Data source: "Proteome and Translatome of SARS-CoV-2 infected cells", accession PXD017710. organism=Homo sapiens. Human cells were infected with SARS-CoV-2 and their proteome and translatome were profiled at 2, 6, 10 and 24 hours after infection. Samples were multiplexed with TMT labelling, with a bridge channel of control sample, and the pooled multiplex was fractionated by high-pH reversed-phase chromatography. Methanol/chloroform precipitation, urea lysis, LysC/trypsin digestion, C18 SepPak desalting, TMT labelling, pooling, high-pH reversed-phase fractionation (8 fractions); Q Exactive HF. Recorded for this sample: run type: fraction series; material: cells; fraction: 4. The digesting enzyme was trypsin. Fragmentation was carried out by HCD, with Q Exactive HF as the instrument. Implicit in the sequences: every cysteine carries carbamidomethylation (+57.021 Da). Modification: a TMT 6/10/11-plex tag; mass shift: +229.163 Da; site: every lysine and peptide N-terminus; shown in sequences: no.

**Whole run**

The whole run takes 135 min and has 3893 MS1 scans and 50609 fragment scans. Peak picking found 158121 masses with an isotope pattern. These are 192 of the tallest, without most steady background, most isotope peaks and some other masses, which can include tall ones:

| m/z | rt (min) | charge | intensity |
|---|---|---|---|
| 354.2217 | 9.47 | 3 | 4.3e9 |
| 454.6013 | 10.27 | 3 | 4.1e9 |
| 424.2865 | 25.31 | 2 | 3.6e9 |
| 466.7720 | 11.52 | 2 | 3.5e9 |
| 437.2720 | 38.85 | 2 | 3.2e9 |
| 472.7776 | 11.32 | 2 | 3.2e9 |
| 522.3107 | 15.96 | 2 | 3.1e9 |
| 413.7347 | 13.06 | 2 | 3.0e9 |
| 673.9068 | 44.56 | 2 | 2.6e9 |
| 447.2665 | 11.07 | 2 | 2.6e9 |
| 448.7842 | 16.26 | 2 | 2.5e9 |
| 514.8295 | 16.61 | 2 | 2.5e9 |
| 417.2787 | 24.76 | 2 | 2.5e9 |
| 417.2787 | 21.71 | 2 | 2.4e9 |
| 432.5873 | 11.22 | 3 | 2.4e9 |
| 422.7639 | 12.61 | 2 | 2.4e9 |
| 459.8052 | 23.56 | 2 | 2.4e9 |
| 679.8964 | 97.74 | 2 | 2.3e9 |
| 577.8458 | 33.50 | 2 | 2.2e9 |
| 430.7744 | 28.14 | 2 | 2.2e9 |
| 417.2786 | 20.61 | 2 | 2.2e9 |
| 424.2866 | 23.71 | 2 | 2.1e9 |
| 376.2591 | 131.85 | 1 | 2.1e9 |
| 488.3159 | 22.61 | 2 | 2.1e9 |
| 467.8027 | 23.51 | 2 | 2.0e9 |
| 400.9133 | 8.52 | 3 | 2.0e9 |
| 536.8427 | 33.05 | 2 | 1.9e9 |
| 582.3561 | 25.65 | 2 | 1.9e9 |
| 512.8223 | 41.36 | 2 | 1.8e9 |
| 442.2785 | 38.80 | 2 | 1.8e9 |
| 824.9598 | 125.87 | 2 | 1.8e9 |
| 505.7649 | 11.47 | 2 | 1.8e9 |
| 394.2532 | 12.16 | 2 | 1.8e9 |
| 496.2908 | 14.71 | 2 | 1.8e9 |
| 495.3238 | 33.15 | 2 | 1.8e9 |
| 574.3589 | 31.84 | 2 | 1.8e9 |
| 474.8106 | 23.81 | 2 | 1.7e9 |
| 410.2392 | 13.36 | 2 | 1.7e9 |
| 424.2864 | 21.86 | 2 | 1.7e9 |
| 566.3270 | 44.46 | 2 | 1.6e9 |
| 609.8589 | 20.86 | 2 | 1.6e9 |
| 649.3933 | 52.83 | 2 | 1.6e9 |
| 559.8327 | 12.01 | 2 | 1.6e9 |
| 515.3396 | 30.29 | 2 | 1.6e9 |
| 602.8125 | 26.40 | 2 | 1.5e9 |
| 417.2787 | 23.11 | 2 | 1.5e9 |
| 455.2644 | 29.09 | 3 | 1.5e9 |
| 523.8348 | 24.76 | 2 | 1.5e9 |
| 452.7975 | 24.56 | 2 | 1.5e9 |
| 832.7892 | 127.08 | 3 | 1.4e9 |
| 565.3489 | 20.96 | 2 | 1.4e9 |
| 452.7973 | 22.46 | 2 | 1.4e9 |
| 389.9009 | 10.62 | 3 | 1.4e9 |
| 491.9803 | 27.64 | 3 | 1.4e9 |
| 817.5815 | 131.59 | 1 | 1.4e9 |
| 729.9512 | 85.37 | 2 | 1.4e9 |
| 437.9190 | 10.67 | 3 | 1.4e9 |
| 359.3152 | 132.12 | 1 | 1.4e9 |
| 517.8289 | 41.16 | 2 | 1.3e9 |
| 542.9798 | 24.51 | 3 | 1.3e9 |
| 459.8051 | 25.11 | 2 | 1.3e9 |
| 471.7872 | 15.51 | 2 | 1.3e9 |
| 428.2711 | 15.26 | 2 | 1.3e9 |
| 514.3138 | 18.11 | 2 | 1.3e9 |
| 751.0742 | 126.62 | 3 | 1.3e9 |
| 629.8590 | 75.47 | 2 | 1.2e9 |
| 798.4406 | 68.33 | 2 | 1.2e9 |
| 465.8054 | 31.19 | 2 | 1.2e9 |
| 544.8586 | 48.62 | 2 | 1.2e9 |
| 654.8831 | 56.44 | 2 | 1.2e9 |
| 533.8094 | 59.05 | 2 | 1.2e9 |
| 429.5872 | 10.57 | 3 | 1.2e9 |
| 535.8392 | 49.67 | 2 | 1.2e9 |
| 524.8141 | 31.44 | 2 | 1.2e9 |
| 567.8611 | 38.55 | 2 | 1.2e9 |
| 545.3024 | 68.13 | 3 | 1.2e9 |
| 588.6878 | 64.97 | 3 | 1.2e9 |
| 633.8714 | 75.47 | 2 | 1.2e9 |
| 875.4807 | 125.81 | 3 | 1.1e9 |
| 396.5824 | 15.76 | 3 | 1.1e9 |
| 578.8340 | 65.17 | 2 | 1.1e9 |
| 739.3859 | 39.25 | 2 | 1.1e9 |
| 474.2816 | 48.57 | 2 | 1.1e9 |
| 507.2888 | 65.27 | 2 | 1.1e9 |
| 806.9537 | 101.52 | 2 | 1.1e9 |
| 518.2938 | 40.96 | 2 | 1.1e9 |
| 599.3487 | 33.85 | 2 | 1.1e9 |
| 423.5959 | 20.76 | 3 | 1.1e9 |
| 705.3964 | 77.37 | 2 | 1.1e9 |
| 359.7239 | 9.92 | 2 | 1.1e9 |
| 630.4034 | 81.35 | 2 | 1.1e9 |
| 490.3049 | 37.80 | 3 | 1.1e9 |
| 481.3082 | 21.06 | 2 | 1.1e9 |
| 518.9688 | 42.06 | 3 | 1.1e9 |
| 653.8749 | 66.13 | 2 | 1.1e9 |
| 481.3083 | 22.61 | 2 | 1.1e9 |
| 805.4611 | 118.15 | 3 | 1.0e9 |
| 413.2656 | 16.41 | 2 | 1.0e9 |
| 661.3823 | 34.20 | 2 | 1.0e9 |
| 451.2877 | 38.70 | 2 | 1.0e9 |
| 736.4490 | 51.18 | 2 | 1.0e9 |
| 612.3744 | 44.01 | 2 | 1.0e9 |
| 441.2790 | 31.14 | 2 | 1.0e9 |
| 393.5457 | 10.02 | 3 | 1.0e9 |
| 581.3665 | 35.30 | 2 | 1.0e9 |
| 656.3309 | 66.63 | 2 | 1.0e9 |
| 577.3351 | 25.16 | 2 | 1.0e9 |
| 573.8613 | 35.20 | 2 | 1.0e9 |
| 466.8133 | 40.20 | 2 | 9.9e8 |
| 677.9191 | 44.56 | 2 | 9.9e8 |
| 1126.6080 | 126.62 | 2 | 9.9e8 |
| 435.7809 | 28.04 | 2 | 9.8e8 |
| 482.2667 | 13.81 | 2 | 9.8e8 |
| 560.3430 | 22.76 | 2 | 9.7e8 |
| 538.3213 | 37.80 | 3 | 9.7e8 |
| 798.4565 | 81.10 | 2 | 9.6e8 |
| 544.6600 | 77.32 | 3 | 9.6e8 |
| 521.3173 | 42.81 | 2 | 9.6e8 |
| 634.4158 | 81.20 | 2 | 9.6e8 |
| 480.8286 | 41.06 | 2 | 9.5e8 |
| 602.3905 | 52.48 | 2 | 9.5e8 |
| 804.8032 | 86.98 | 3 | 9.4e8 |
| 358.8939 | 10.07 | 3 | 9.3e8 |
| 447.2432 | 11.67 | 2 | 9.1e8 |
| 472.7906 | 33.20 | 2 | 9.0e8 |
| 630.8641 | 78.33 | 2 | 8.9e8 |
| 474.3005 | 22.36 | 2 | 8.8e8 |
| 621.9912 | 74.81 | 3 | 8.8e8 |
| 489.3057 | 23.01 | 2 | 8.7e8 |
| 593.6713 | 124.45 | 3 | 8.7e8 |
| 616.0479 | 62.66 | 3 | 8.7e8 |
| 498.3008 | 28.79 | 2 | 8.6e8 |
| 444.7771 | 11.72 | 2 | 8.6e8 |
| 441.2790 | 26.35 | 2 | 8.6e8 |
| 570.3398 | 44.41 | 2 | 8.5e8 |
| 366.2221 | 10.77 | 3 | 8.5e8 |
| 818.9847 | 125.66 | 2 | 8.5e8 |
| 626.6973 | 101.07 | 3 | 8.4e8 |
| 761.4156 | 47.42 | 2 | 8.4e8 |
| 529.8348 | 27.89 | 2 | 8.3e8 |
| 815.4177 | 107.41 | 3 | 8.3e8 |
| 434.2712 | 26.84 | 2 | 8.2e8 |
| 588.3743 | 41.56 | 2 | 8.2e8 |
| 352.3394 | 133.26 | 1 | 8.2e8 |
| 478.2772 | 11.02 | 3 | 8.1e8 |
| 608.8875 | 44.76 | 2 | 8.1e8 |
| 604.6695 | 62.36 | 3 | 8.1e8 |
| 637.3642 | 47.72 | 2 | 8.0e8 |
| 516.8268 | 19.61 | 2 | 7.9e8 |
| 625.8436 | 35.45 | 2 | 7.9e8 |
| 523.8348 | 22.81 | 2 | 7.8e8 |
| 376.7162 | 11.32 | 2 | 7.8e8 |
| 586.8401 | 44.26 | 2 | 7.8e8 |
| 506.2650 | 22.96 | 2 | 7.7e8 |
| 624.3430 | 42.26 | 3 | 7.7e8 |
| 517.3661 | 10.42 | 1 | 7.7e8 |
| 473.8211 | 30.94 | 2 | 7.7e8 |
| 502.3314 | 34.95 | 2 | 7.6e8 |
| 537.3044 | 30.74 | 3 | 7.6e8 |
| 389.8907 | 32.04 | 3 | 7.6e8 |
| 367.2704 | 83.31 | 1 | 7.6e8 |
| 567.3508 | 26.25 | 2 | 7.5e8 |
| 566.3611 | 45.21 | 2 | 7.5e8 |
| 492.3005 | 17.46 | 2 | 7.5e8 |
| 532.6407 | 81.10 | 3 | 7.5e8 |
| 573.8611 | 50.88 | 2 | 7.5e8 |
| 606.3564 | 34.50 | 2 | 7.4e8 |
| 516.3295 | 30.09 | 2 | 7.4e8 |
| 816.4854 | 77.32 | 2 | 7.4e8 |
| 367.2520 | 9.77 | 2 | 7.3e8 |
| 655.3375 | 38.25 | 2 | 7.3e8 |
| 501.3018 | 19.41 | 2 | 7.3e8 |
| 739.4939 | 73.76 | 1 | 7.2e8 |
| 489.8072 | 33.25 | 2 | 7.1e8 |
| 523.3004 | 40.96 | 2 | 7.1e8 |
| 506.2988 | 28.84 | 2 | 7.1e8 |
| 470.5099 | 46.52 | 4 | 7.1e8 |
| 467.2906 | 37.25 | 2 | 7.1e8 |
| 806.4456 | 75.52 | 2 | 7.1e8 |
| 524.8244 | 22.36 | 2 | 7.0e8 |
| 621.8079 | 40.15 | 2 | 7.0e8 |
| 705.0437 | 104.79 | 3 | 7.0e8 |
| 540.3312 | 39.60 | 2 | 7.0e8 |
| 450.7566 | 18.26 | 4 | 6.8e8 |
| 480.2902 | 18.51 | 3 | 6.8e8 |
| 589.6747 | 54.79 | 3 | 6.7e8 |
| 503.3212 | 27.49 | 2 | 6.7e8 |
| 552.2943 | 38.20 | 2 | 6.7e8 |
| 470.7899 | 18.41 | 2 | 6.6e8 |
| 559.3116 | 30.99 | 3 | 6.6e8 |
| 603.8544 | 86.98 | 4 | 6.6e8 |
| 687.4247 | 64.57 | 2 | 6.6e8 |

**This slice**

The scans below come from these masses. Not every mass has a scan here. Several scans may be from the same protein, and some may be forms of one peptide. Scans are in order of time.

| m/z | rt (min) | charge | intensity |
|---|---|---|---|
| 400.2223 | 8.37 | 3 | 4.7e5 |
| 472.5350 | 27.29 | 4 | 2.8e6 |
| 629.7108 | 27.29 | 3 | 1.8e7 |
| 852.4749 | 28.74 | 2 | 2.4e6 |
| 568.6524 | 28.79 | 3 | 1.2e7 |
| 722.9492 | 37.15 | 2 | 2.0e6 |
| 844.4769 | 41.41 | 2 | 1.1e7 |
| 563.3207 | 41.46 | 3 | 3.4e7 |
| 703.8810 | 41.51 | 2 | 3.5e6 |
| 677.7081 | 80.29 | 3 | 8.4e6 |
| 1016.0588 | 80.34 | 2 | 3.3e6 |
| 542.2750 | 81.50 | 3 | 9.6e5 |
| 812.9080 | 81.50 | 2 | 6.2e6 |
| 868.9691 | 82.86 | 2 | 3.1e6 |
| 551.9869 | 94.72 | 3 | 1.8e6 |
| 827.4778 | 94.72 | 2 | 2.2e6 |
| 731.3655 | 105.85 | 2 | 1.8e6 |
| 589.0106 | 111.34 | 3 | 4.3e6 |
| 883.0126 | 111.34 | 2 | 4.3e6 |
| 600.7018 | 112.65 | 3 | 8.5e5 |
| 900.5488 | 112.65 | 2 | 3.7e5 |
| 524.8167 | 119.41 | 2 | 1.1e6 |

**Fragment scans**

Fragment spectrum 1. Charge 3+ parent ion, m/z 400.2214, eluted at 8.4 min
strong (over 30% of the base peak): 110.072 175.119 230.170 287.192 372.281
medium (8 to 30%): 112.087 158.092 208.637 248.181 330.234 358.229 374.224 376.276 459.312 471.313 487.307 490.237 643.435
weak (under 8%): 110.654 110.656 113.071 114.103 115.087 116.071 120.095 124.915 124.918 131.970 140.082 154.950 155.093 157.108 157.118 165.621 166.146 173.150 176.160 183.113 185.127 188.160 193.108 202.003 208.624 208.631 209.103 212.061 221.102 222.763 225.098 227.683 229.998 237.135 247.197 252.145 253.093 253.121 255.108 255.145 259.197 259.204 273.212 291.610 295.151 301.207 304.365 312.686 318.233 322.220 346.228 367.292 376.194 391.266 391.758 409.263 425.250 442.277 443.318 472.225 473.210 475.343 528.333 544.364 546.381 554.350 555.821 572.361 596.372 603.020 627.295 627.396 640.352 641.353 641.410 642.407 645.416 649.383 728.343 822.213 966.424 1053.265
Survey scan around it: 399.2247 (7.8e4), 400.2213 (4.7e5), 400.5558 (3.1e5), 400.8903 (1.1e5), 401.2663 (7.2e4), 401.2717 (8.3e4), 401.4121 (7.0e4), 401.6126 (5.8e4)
Fragment ions: y1 = 175.119, y3 = 376.194, y4 = 490.237, y5 = 627.295, y6 = 728.343, b1 = 358.229, b2 = 471.313, b3 = 572.361, y1-H2O = 157.108, y1-NH3 = 158.092, y4-H2O = 472.225, y4-NH3 = 473.210, b3-H2O = 554.350, a1 = 330.234, a2 = 443.318, a3 = 544.364, imm H = 110.072, imm R-NH3 = 112.087, tag ion = 230.170
Proposed sequence: QLTHNSNR [very strong, 98%]
Source protein: Unconventional myosin-VIIb (MYO7B, Q6PIF6)

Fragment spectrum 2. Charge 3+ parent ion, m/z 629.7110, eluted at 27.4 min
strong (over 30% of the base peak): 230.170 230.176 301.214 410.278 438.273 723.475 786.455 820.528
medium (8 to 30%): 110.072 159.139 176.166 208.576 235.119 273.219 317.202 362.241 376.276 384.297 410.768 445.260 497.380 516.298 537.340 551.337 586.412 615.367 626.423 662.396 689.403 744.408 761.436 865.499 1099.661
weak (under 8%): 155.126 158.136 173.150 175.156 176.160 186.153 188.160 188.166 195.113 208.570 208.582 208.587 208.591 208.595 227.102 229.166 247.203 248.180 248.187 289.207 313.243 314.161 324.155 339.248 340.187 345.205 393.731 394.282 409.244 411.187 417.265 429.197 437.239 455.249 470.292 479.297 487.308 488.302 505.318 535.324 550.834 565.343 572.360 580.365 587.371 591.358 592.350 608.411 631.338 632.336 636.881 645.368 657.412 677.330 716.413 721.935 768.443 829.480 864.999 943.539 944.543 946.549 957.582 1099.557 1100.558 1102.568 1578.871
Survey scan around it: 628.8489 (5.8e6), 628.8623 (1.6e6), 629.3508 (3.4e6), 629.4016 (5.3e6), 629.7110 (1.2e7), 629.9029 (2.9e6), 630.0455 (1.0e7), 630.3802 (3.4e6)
Fragment ions: y1 = 376.276, y2 = 505.318, y3 = 592.350, y4 = 689.403, y4(2+) = 345.205, y5 = 786.455, y5(2+) = 393.731, y6(2+) = 572.360, y7(2+) = 636.881, y9(2+) = 721.935, b1 = 317.202, b2 = 445.260, b3 = 516.298, b4 = 615.367, b5 = 744.408, b6(2+) = 551.337, y2-H2O = 487.308, y5-H2O = 768.443, a1 = 289.207, a2 = 417.265, a3 = 488.302, a4 = 587.371, a5 = 716.413, int PPSE = 411.187, int AVEK = 657.412, tag ion = 230.170
Proposed sequence: SQAVEKPPSEK [very strong, 99%]
Source protein: Centromere protein V (CENPV, Q7Z7K6)

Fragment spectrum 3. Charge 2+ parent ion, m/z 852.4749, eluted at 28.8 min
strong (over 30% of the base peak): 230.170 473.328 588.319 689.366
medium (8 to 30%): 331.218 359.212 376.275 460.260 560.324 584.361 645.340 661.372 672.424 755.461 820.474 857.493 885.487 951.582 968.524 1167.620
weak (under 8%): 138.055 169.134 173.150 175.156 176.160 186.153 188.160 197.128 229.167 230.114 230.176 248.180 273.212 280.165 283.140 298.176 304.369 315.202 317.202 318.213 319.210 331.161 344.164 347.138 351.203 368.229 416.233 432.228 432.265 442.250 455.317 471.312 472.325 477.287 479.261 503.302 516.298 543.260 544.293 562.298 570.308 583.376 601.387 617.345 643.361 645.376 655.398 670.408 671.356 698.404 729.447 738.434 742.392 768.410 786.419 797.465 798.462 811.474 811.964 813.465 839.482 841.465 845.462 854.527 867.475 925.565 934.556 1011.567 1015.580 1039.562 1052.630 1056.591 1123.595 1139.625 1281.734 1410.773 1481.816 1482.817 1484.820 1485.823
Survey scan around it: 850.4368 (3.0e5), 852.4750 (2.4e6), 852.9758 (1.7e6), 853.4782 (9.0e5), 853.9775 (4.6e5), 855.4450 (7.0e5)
Fragment ions: y1 = 376.275, y2 = 473.328, y3 = 601.387, y4 = 672.424, y7 = 1015.580, b1 = 359.212, b2 = 460.260, b3 = 588.319, b4 = 689.366, b5 = 786.419, b6 = 885.487, y2-H2O = 455.317, y3-H2O = 583.376, y3-NH3 = 584.361, y4-NH3 = 655.398, y5-CH4SO = 755.461, y6-CH4SO = 854.527, y7-CH4SO = 951.582, y8-CH4SO = 1052.630, y10-CH4SO = 1281.734, b2-H2O = 442.250, b3-H2O = 570.308, b4-H2O = 671.356, b5-H2O = 768.410, b6-H2O = 867.475, b7-CH4SO = 968.524, b8-CH4SO = 1039.562, b9-CH4SO = 1167.620, a1 = 331.218, a2 = 432.265, a3 = 560.324, a4 = 661.372, a6 = 857.493, parent-CH4SO(2+) = 820.474, int PV-CO = 169.134, int PV = 197.128, int TQ = 230.114, int TPV-H2O = 280.165, int TPV = 298.176, int TQT = 331.161, int PVM[Oxidation] = 344.164, int M[Oxidation]AQ = 347.138, int PVM[Oxidation]AQ = 543.260, tag ion = 230.170
Proposed sequence: ETQTPVM[Oxidation]AQPK [very strong, 99%]
Source protein: Cytoplasmic dynein 1 intermediate chain 2 (DYNC1I2, Q13409)

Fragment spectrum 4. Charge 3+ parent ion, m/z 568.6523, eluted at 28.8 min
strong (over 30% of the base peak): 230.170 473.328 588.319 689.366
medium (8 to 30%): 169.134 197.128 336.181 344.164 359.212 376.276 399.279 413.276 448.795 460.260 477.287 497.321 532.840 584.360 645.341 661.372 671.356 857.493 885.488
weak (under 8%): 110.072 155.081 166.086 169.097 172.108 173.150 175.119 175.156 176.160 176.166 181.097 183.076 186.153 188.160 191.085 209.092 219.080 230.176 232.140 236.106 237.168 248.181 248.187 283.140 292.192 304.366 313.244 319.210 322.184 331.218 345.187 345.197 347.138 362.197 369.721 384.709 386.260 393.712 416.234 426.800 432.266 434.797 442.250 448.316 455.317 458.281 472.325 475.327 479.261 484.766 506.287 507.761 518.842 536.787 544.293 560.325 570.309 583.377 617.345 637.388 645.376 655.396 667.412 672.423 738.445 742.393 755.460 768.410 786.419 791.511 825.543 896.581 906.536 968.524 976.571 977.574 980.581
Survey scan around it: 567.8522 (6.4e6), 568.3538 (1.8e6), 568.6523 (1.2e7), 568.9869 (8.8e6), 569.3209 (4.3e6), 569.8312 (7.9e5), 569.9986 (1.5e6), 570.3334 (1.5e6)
The same neutral mass as scan 3, in a different charge state and at about the same time. The peaks in common include that scan's b2, b3, b4, b5, b6, y1, y2 and y4.
Fragment ions: y1 = 376.276, y2 = 473.328, y2(2+) = 237.168, y4 = 672.423, b1 = 359.212, b2 = 460.260, b3 = 588.319, b4 = 689.366, b5 = 786.419, b6 = 885.488, y2-H2O = 455.317, y3-H2O = 583.377, y3-NH3 = 584.360, y4-NH3 = 655.396, y5-CH4SO = 755.460, b2-H2O = 442.250, b3-H2O = 570.309, b4-H2O = 671.356, b5-H2O = 768.410, b7-CH4SO = 968.524, a1 = 331.218, a2 = 432.266, a3 = 560.325, a4 = 661.372, a6 = 857.493, int PV-CO = 169.134, int M[Oxidation]A-CO = 191.085, int PV = 197.128, int M[Oxidation]A = 219.080, int PVM[Oxidation] = 344.164, int M[Oxidation]AQ = 347.138, tag ion = 230.170
Proposed sequence: ETQTPVM[Oxidation]AQPK [very strong, 99%]
Source protein: Cytoplasmic dynein 1 intermediate chain 2 (DYNC1I2, Q13409)

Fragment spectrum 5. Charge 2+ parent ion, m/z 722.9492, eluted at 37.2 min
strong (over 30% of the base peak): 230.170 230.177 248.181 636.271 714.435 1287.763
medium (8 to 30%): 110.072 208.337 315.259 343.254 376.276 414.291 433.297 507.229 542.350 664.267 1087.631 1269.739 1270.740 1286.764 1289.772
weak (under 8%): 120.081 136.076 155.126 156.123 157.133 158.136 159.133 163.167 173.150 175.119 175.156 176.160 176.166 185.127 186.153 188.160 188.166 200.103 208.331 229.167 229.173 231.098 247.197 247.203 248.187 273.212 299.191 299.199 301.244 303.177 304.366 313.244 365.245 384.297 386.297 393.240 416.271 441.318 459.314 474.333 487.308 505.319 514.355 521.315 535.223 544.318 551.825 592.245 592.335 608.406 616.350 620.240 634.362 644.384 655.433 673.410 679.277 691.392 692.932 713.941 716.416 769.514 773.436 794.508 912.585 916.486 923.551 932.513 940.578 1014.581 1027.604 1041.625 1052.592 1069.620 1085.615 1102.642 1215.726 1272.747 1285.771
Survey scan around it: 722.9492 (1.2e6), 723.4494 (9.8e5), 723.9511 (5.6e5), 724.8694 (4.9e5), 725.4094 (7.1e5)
Fragment ions: y1 = 376.276, y2 = 505.319, y3 = 634.362, y7 = 1102.642, y7(2+) = 551.825, b1 = 343.254, b2 = 414.291, b3 = 542.350, b4 = 655.433, b6 = 940.578, b7 = 1069.620, y2-H2O = 487.308, y3-H2O = 616.350, y4-NH3 = 773.436, y6-NH3 = 1014.581, y7-NH3 = 1085.615, b5-NH3 = 794.508, b6-NH3 = 923.551, b7-NH3 = 1052.592, a1 = 315.259, a2 = 386.297, a3 = 514.355, a6 = 912.585, a7 = 1041.625, parent-H2O(2+) = 713.941, parent-NH3(2+) = 714.435, tag ion = 230.170
Proposed sequence: LAQIREEK [very strong, 99%]
Source protein: Cytoplasmic dynein 1 intermediate chain 2 (DYNC1I2, Q13409) (or a close relative)

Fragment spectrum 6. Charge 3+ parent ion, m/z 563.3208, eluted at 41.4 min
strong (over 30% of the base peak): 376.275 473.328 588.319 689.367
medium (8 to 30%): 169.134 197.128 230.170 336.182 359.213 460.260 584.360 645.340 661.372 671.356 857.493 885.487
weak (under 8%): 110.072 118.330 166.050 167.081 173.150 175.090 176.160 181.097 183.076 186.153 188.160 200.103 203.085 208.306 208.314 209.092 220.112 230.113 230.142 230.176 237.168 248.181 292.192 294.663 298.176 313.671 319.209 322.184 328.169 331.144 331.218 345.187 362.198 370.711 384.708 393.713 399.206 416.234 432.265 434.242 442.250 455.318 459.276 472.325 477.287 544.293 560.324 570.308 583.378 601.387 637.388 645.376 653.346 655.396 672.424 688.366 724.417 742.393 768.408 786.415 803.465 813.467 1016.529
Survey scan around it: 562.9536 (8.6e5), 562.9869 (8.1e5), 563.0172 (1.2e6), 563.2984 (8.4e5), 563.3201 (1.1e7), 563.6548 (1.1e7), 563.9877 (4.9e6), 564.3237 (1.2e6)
Against scan 4, the neutral mass is about 15.99 Da lighter. Shared peaks include that scan's b3, b4, b5, b6, y1, y2, y2(2+) and y4.
Fragment ions: y1 = 376.275, y2 = 473.328, y2(2+) = 237.168, y3 = 601.387, y4 = 672.424, y5 = 803.465, b1 = 359.213, b2 = 460.260, b3 = 588.319, b4 = 689.367, b5 = 786.415, b6 = 885.487, b7 = 1016.529, y2-H2O = 455.318, y3-H2O = 583.378, y3-NH3 = 584.360, y4-NH3 = 655.396, b2-H2O = 442.250, b3-H2O = 570.308, b4-H2O = 671.356, b5-H2O = 768.408, a1 = 331.218, a2 = 432.265, a3 = 560.324, a4 = 661.372, a6 = 857.493, int PV-CO = 169.134, int MA-CO = 175.090, int PV = 197.128, int AQ = 200.103, int MA = 203.085, int TQ = 230.113, int TPV = 298.176, int PVM = 328.169, int MAQ = 331.144, int PVMA = 399.206, tag ion = 230.170
Proposed sequence: ETQTPVMAQPK [very strong, 99%]
Source protein: Cytoplasmic dynein 1 intermediate chain 2 (DYNC1I2, Q13409)

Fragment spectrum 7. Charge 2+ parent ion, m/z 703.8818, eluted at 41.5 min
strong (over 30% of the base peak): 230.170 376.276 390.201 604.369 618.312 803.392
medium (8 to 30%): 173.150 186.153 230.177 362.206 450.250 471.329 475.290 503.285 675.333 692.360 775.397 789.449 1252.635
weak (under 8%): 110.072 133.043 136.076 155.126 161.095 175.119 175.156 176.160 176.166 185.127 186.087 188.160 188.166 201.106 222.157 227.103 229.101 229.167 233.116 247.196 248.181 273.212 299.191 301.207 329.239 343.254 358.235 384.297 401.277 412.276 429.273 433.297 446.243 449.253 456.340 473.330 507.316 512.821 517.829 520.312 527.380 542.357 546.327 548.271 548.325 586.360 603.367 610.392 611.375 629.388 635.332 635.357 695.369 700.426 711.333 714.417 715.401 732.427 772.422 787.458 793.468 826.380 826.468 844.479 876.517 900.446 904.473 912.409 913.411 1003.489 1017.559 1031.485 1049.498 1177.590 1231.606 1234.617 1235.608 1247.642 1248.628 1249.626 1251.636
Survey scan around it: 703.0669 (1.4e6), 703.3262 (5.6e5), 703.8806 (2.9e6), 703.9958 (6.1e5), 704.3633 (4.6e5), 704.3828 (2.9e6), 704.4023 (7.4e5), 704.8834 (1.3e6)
Fragment ions: y1 = 376.276, y2 = 507.316, y3 = 604.369, y4 = 732.427, y5 = 789.449, y6 = 904.473, y7 = 1017.559, b1 = 390.201, b2 = 503.285, b3 = 618.312, b4 = 675.333, b5 = 803.392, b6 = 900.446, b7 = 1031.485, y3-H2O = 586.360, y4-H2O = 714.417, y4-NH3 = 715.401, y5-NH3 = 772.422, a1 = 362.206, a2 = 475.290, a5 = 775.397, a7 = 1003.489, parent-NH3(2+) = 695.369, int GQ = 186.087, int PM-CO = 201.106, int PM = 229.101, imm C(cam) = 133.043, tag ion = 230.170
Proposed sequence: CLDGQPMK [very strong, 99%]
Source protein: Polymerase delta-interacting protein 3 (POLDIP3, Q9BY77)

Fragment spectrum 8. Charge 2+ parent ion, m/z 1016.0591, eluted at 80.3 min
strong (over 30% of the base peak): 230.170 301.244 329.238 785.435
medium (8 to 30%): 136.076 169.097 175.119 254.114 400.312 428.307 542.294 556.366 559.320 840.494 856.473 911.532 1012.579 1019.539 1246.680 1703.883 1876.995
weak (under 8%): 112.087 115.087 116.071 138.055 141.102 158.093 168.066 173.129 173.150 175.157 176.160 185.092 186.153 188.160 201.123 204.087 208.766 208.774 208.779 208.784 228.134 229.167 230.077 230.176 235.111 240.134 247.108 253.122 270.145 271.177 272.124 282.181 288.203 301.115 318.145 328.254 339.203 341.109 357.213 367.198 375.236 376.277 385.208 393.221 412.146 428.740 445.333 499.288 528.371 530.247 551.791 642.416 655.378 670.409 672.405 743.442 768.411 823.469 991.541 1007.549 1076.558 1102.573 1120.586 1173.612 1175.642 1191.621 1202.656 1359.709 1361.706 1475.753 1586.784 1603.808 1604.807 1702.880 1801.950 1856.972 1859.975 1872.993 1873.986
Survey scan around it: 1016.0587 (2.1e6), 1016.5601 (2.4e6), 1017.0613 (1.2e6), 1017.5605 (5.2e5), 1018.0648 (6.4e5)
Fragment ions: y1 = 175.119, y2 = 288.203, y3 = 375.236, y5 = 559.320, y6 = 672.405, y7 = 743.442, y8 = 840.494, y9 = 911.532, y10 = 1012.579, y11 = 1175.642, y12 = 1246.680, y13 = 1361.706, y14 = 1475.753, y15 = 1603.808, y16 = 1702.880, b1 = 329.238, b2 = 428.307, b3 = 556.366, b4 = 670.409, b5 = 785.435, b6 = 856.473, b7 = 1019.539, b8 = 1120.586, b9 = 1191.621, b11 = 1359.709, y1-NH3 = 158.093, y2-NH3 = 271.177, y5-NH3 = 542.294, y6-NH3 = 655.378, y8-NH3 = 823.469, y15-NH3 = 1586.784, b5-NH3 = 768.411, b8-H2O = 1102.573, b9-H2O = 1173.612, a1 = 301.244, a2 = 400.312, a3 = 528.371, a4 = 642.416, a7 = 991.541, parent-NH3(2+) = 1007.549, int AP-CO = 141.102, int AP = 169.097, int SI-CO = 173.129, int PS = 185.092, int SI = 201.123, int VQ = 228.134, int ND = 230.077, int APA = 240.134, int PSS-H2O = 254.114, int TAP = 270.145, int PSS = 272.124, int PAL = 282.181, int NDA = 301.115, int LPSS = 385.208, imm R-NH3 = 112.087, imm Y = 136.076, tag ion = 230.170, y15+i = 1604.807, y16+i = 1703.883
Proposed sequence: VVQNDAYTAPALPSSIR [very strong, 99%]
Source protein: Polymerase delta-interacting protein 3 (POLDIP3, Q9BY77)

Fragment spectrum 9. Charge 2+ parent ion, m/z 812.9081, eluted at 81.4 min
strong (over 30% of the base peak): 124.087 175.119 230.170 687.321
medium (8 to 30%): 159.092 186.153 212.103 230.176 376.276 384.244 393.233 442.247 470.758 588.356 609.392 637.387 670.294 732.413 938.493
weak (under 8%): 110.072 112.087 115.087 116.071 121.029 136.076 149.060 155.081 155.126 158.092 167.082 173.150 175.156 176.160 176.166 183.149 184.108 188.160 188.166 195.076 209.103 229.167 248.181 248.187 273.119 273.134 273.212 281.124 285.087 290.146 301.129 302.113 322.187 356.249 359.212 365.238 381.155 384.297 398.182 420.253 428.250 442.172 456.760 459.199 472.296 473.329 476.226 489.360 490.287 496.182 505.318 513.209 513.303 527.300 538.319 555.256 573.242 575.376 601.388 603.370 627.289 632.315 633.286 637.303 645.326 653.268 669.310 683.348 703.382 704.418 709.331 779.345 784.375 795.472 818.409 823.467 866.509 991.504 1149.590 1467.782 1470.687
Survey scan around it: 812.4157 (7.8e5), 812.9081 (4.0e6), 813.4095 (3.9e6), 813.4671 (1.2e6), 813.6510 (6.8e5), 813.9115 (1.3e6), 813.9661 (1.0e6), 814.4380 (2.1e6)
Fragment ions: y1 = 175.119, y2 = 290.146, y3 = 476.226, y5 = 687.321, b2 = 384.244, b4 = 538.319, b5 = 637.387, b6 = 823.467, b7 = 938.493, b9 = 1149.590, y1-NH3 = 158.092, y2-NH3 = 273.119, y3-NH3 = 459.199, y4-NH3 = 573.242, y5-H2O = 669.310, y5-NH3 = 670.294, a2 = 356.249, a5 = 609.392, a6 = 795.472, int GPG = 212.103, int PNW = 398.182, int WDPN = 513.209, int PGVWD = 555.256, imm R-NH3 = 112.087, imm W = 159.092, tag ion = 230.170
Proposed sequence: PGPGVWDPNWDR [very strong, 99%]
Source protein: Serine/threonine-protein phosphatase PGAM5, mitochondrial (PGAM5, Q96HS1)

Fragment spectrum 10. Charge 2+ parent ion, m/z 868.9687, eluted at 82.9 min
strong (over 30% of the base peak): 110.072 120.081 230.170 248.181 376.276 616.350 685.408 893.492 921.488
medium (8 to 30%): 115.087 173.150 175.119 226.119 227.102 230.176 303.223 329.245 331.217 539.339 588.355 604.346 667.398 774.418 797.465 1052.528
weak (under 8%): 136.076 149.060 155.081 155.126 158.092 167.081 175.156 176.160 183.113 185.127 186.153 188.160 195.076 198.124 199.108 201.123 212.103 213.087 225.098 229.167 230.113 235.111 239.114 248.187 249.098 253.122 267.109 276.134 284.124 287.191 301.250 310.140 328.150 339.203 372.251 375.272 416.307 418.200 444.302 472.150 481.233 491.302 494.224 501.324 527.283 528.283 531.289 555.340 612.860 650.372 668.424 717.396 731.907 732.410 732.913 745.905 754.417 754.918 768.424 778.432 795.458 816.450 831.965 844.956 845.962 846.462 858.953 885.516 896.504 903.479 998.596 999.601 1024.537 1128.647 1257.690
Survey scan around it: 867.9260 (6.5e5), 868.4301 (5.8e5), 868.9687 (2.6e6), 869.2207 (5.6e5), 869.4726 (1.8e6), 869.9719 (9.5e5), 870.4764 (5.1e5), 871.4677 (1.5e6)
Fragment ions: y1 = 376.276, y2 = 491.302, y3 = 588.355, y4 = 685.408, y5 = 816.450, b1 = 331.217, b2 = 444.302, b3 = 501.324, b4 = 616.350, b5 = 717.396, b6 = 774.418, b7 = 921.488, b8 = 1052.528, y4-H2O = 667.398, b7-H2O = 903.479, a1 = 303.223, a2 = 416.307, a7 = 893.492, a8 = 1024.537, int PPD = 310.140, imm F = 120.081, tag ion = 230.170
Proposed sequence: TLGDTGFMPPDK [very strong, 99%]
Source protein: Serine/threonine-protein phosphatase PGAM5, mitochondrial (PGAM5, Q96HS1)

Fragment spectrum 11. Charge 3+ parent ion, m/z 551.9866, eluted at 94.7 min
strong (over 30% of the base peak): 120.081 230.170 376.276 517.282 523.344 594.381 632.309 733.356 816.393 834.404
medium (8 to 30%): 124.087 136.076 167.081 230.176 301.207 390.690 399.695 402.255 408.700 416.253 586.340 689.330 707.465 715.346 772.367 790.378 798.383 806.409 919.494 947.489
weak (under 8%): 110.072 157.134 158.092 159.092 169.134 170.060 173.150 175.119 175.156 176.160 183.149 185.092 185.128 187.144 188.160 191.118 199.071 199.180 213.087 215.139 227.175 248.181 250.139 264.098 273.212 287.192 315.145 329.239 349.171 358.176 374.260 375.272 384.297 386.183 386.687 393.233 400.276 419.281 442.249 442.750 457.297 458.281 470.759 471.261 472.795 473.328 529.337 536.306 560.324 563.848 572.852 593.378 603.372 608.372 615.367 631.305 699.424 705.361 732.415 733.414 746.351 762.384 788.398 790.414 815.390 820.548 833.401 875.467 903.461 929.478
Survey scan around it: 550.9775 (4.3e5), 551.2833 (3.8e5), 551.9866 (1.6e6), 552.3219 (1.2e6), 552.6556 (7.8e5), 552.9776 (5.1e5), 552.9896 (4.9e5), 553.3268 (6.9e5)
Fragment ions: y1 = 376.276, y2 = 523.344, y3 = 594.381, y4 = 707.465, y5 = 820.548, b1 = 301.207, b2 = 402.255, b3 = 517.282, b4 = 632.309, b5 = 733.356, b6 = 834.404, b7 = 947.489, b5-H2O = 715.346, b6-H2O = 816.393, b7-H2O = 929.478, a1 = 273.212, a2 = 374.260, a5 = 705.361, a6 = 806.409, a7 = 919.494, int LA-CO = 157.134, int LA = 185.128, int TL-CO = 187.144, int LL-CO = 199.180, int TL = 215.139, int LL = 227.175, imm F = 120.081, tag ion = 230.170
Proposed sequence: ATDDTTLLAFK [very strong, 99%]
Source protein: Unconventional myosin-VIIb (MYO7B, Q6PIF6)

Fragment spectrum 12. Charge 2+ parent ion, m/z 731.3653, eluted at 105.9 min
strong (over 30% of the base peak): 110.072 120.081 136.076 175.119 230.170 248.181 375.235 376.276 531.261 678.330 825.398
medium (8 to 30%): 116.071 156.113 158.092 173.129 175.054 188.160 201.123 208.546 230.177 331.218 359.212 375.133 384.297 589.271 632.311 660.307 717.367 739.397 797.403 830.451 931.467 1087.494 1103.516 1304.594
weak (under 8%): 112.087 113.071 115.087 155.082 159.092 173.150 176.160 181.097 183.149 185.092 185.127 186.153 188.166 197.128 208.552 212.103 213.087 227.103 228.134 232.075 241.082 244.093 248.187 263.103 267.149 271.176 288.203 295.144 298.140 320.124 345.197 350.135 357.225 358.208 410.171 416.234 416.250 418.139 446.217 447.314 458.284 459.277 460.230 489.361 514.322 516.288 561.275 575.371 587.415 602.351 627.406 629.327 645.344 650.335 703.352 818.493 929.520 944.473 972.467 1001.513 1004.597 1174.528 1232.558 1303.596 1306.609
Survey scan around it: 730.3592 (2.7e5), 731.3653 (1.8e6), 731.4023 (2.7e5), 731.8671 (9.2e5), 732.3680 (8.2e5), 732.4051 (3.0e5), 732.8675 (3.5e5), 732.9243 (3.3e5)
Fragment ions: y1 = 175.119, y2 = 288.203, y3 = 375.235, y7 = 931.467, y9 = 1103.516, b1 = 359.212, b2 = 416.234, b3 = 531.261, b4 = 678.330, b5 = 825.398, b6 = 972.467, b7 = 1087.494, b8 = 1174.528, y1-NH3 = 158.092, y2-NH3 = 271.176, y3-H2O = 357.225, y3-NH3 = 358.208, a1 = 331.218, a4 = 650.335, a5 = 797.403, a6 = 944.473, int GDF = 320.124, int FDS = 350.135, int DFF = 410.171, imm R-NH3 = 112.087, imm F = 120.081, tag ion = 230.170
Proposed sequence: EGDFFFDSLR [very strong, 99%]
Source protein: Unconventional myosin-VIIb (MYO7B, Q6PIF6)

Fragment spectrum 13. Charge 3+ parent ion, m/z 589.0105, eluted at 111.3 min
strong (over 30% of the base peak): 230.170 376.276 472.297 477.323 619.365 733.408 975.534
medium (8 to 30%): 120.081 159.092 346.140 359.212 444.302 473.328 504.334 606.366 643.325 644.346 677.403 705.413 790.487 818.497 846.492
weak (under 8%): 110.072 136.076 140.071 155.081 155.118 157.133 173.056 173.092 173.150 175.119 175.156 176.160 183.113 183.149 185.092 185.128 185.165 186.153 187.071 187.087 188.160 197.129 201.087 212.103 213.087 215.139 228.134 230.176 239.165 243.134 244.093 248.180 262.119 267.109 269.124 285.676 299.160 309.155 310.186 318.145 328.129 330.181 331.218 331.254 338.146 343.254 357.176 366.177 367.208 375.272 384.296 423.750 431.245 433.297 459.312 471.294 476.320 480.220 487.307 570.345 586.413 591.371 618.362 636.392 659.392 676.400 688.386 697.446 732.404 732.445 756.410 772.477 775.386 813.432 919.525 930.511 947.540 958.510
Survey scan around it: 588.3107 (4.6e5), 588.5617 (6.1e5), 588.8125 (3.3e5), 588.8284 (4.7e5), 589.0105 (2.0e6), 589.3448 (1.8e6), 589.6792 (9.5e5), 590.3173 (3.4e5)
Fragment ions: y1 = 376.276, y2 = 477.323, y2(2+) = 239.165, y3 = 606.366, y4 = 677.403, y5 = 790.487, y6 = 919.525, b1 = 359.212, b2 = 472.297, b3 = 619.365, b4 = 733.408, b5 = 846.492, b6 = 975.534, y2-H2O = 459.312, y4-H2O = 659.392, y5-H2O = 772.477, b6-NH3 = 958.510, a1 = 331.218, a2 = 444.302, a3 = 591.371, a4 = 705.413, a5 = 818.497, a6 = 947.540, int LA-CO = 157.133, int AE-CO = 173.092, int LA = 185.128, int AE = 201.087, int LE-CO = 215.139, int NL = 228.134, int LE = 243.134, int FN = 262.119, int NLE = 357.176, imm F = 120.081, tag ion = 230.170
Proposed sequence: EIFNLELAETK [very strong, 99%]
Source protein: Unconventional myosin-VIIb (MYO7B, Q6PIF6)

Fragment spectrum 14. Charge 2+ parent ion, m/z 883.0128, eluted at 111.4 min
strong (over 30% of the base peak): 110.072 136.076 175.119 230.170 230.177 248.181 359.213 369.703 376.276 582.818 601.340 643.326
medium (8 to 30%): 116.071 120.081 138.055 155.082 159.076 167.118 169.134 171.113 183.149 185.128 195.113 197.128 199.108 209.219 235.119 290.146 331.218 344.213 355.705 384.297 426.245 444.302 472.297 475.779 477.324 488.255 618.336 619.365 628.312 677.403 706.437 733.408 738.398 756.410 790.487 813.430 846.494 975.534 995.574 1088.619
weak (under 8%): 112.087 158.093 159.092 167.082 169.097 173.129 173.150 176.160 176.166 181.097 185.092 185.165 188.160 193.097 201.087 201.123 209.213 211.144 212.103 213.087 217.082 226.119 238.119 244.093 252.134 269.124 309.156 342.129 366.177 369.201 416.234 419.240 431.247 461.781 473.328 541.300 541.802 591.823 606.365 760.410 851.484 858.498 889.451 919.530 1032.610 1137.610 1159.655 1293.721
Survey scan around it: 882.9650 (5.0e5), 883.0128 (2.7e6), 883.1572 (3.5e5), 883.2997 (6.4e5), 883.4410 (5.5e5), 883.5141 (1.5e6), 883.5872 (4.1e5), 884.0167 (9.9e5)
The same neutral mass as scan 13, at another charge and at about the same time. Recurring here: that scan's b5, b6, y1, y2, y3, y4, y5 and y6.
Fragment ions: y1 = 376.276, y2 = 477.324, y3 = 606.365, y4 = 677.403, y5 = 790.487, y6 = 919.530, y7 = 1032.610, y9 = 1293.721, b1 = 359.213, b2 = 472.297, b3 = 619.365, b4 = 733.408, b5 = 846.494, b6 = 975.534, b7 = 1088.619, b8 = 1159.655, a1 = 331.218, a2 = 444.302, imm F = 120.081, tag ion = 230.170
Proposed sequence: EIFNLELAETK [very strong, 99%]
Source protein: Unconventional myosin-VIIb (MYO7B, Q6PIF6)

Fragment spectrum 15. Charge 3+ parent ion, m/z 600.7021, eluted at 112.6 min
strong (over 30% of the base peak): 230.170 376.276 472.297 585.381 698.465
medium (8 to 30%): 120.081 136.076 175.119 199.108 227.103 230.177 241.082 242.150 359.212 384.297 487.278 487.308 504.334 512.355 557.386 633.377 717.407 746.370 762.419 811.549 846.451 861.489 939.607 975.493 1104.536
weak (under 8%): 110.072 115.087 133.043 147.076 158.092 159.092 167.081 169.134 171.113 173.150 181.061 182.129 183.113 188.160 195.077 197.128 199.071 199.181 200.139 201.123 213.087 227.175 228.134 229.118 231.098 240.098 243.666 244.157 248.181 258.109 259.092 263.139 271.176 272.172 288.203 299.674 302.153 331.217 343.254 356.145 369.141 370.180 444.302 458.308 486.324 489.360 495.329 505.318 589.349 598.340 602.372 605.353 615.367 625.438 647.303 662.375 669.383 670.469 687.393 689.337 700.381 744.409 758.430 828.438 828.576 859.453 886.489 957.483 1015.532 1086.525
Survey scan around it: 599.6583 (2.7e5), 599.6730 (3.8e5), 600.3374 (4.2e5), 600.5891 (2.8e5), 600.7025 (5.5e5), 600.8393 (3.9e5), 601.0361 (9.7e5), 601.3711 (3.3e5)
Fragment ions: y1 = 376.276, y2 = 504.334, y3 = 633.377, y4 = 762.419, y5 = 861.489, b1 = 359.212, b2 = 472.297, b3 = 585.381, b4 = 698.465, b5 = 811.549, b6 = 939.607, y2-H2O = 486.324, y2-NH3 = 487.308, y2-NH3(2+) = 244.157, y3-H2O = 615.367, y4-H2O = 744.409, a1 = 331.217, a2 = 444.302, a3 = 557.386, a4 = 670.469, int LL-CO = 199.181, int QV-CO = 200.139, int VE-CO = 201.123, int LL = 227.175, int QV = 228.134, int VE = 229.118, int EE-CO = 231.098, int EQ-H2O = 240.098, int EE-H2O = 241.082, int LQ = 242.150, int EQ = 258.109, int EE = 259.092, tag ion = 230.170
Proposed sequence: ELLLLQVEEQK [very strong, 99%]
Source protein: Receptor-type tyrosine-protein phosphatase H (PTPRH, Q9HD43)

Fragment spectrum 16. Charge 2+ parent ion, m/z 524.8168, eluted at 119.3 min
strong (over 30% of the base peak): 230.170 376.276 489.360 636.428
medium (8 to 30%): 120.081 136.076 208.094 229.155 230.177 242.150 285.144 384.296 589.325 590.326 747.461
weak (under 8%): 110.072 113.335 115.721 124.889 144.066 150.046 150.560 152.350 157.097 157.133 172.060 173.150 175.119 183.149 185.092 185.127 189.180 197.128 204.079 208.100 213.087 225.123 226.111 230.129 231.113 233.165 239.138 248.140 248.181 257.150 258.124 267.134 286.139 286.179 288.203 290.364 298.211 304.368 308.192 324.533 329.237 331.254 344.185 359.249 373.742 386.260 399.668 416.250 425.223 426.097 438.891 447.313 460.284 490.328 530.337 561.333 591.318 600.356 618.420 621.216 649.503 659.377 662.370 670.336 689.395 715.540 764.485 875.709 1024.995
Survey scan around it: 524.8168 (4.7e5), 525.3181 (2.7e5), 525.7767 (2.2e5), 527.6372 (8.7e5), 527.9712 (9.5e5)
Fragment ions: none made
Proposed sequence: unidentified

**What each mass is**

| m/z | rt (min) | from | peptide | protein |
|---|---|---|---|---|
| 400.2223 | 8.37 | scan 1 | QLTHNSNR | MYO7B |
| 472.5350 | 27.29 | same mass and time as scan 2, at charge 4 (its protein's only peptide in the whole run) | SQAVEKPPSEK | CENPV (rests on one peptide) |
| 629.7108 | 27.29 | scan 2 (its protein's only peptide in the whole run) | SQAVEKPPSEK | CENPV (rests on one peptide) |
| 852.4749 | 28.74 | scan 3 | ETQTPVM[Oxidation]AQPK | DYNC1I2 |
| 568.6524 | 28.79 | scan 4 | ETQTPVM[Oxidation]AQPK | DYNC1I2 |
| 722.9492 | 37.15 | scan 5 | LAQIREEK | DYNC1I2 (or a close relative) |
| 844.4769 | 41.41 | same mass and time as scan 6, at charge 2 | ETQTPVMAQPK | DYNC1I2 |
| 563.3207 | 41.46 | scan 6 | ETQTPVMAQPK | DYNC1I2 |
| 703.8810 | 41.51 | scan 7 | CLDGQPMK | POLDIP3 |
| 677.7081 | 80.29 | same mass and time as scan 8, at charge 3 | VVQNDAYTAPALPSSIR | POLDIP3 |
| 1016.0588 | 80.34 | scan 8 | VVQNDAYTAPALPSSIR | POLDIP3 |
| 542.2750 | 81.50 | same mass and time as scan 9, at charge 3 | PGPGVWDPNWDR | PGAM5 |
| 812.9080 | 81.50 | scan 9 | PGPGVWDPNWDR | PGAM5 |
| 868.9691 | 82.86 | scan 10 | TLGDTGFMPPDK | PGAM5 |
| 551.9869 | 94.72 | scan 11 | ATDDTTLLAFK | MYO7B |
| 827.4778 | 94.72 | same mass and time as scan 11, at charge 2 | ATDDTTLLAFK | MYO7B |
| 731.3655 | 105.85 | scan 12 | EGDFFFDSLR | MYO7B |
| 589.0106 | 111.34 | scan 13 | EIFNLELAETK | MYO7B |
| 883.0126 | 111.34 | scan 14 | EIFNLELAETK | MYO7B |
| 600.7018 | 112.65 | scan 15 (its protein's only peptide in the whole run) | ELLLLQVEEQK | PTPRH (rests on one peptide) |
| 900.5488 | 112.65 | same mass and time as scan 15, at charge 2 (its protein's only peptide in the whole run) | ELLLLQVEEQK | PTPRH (rests on one peptide) |
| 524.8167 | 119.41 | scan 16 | unknown | - |

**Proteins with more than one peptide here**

- Scans 1, 11, 12, 13 and 14: 4 peptides of Unconventional myosin-VIIb (MYO7B, Q6PIF6). These scans cover residues 591-601, 1514-1524, 1717-1724 and 1855-1864 of its 2116 residues.
- Scans 3, 4, 5 and 6: 2 peptides of Cytoplasmic dynein 1 intermediate chain 2 (DYNC1I2, Q13409). These scans cover residues 18-25 and 159-169 of its 638 residues. 1 of the peptides could also come from a close relative.
- Scans 7 and 8: 2 peptides of Polymerase delta-interacting protein 3 (POLDIP3, Q9BY77). These scans cover residues 230-246 and 338-345 of its 421 residues.
- Scans 9 and 10: 2 peptides of Serine/threonine-protein phosphatase PGAM5, mitochondrial (PGAM5, Q96HS1). These scans cover residues 53-64 and 274-285 of its 289 residues.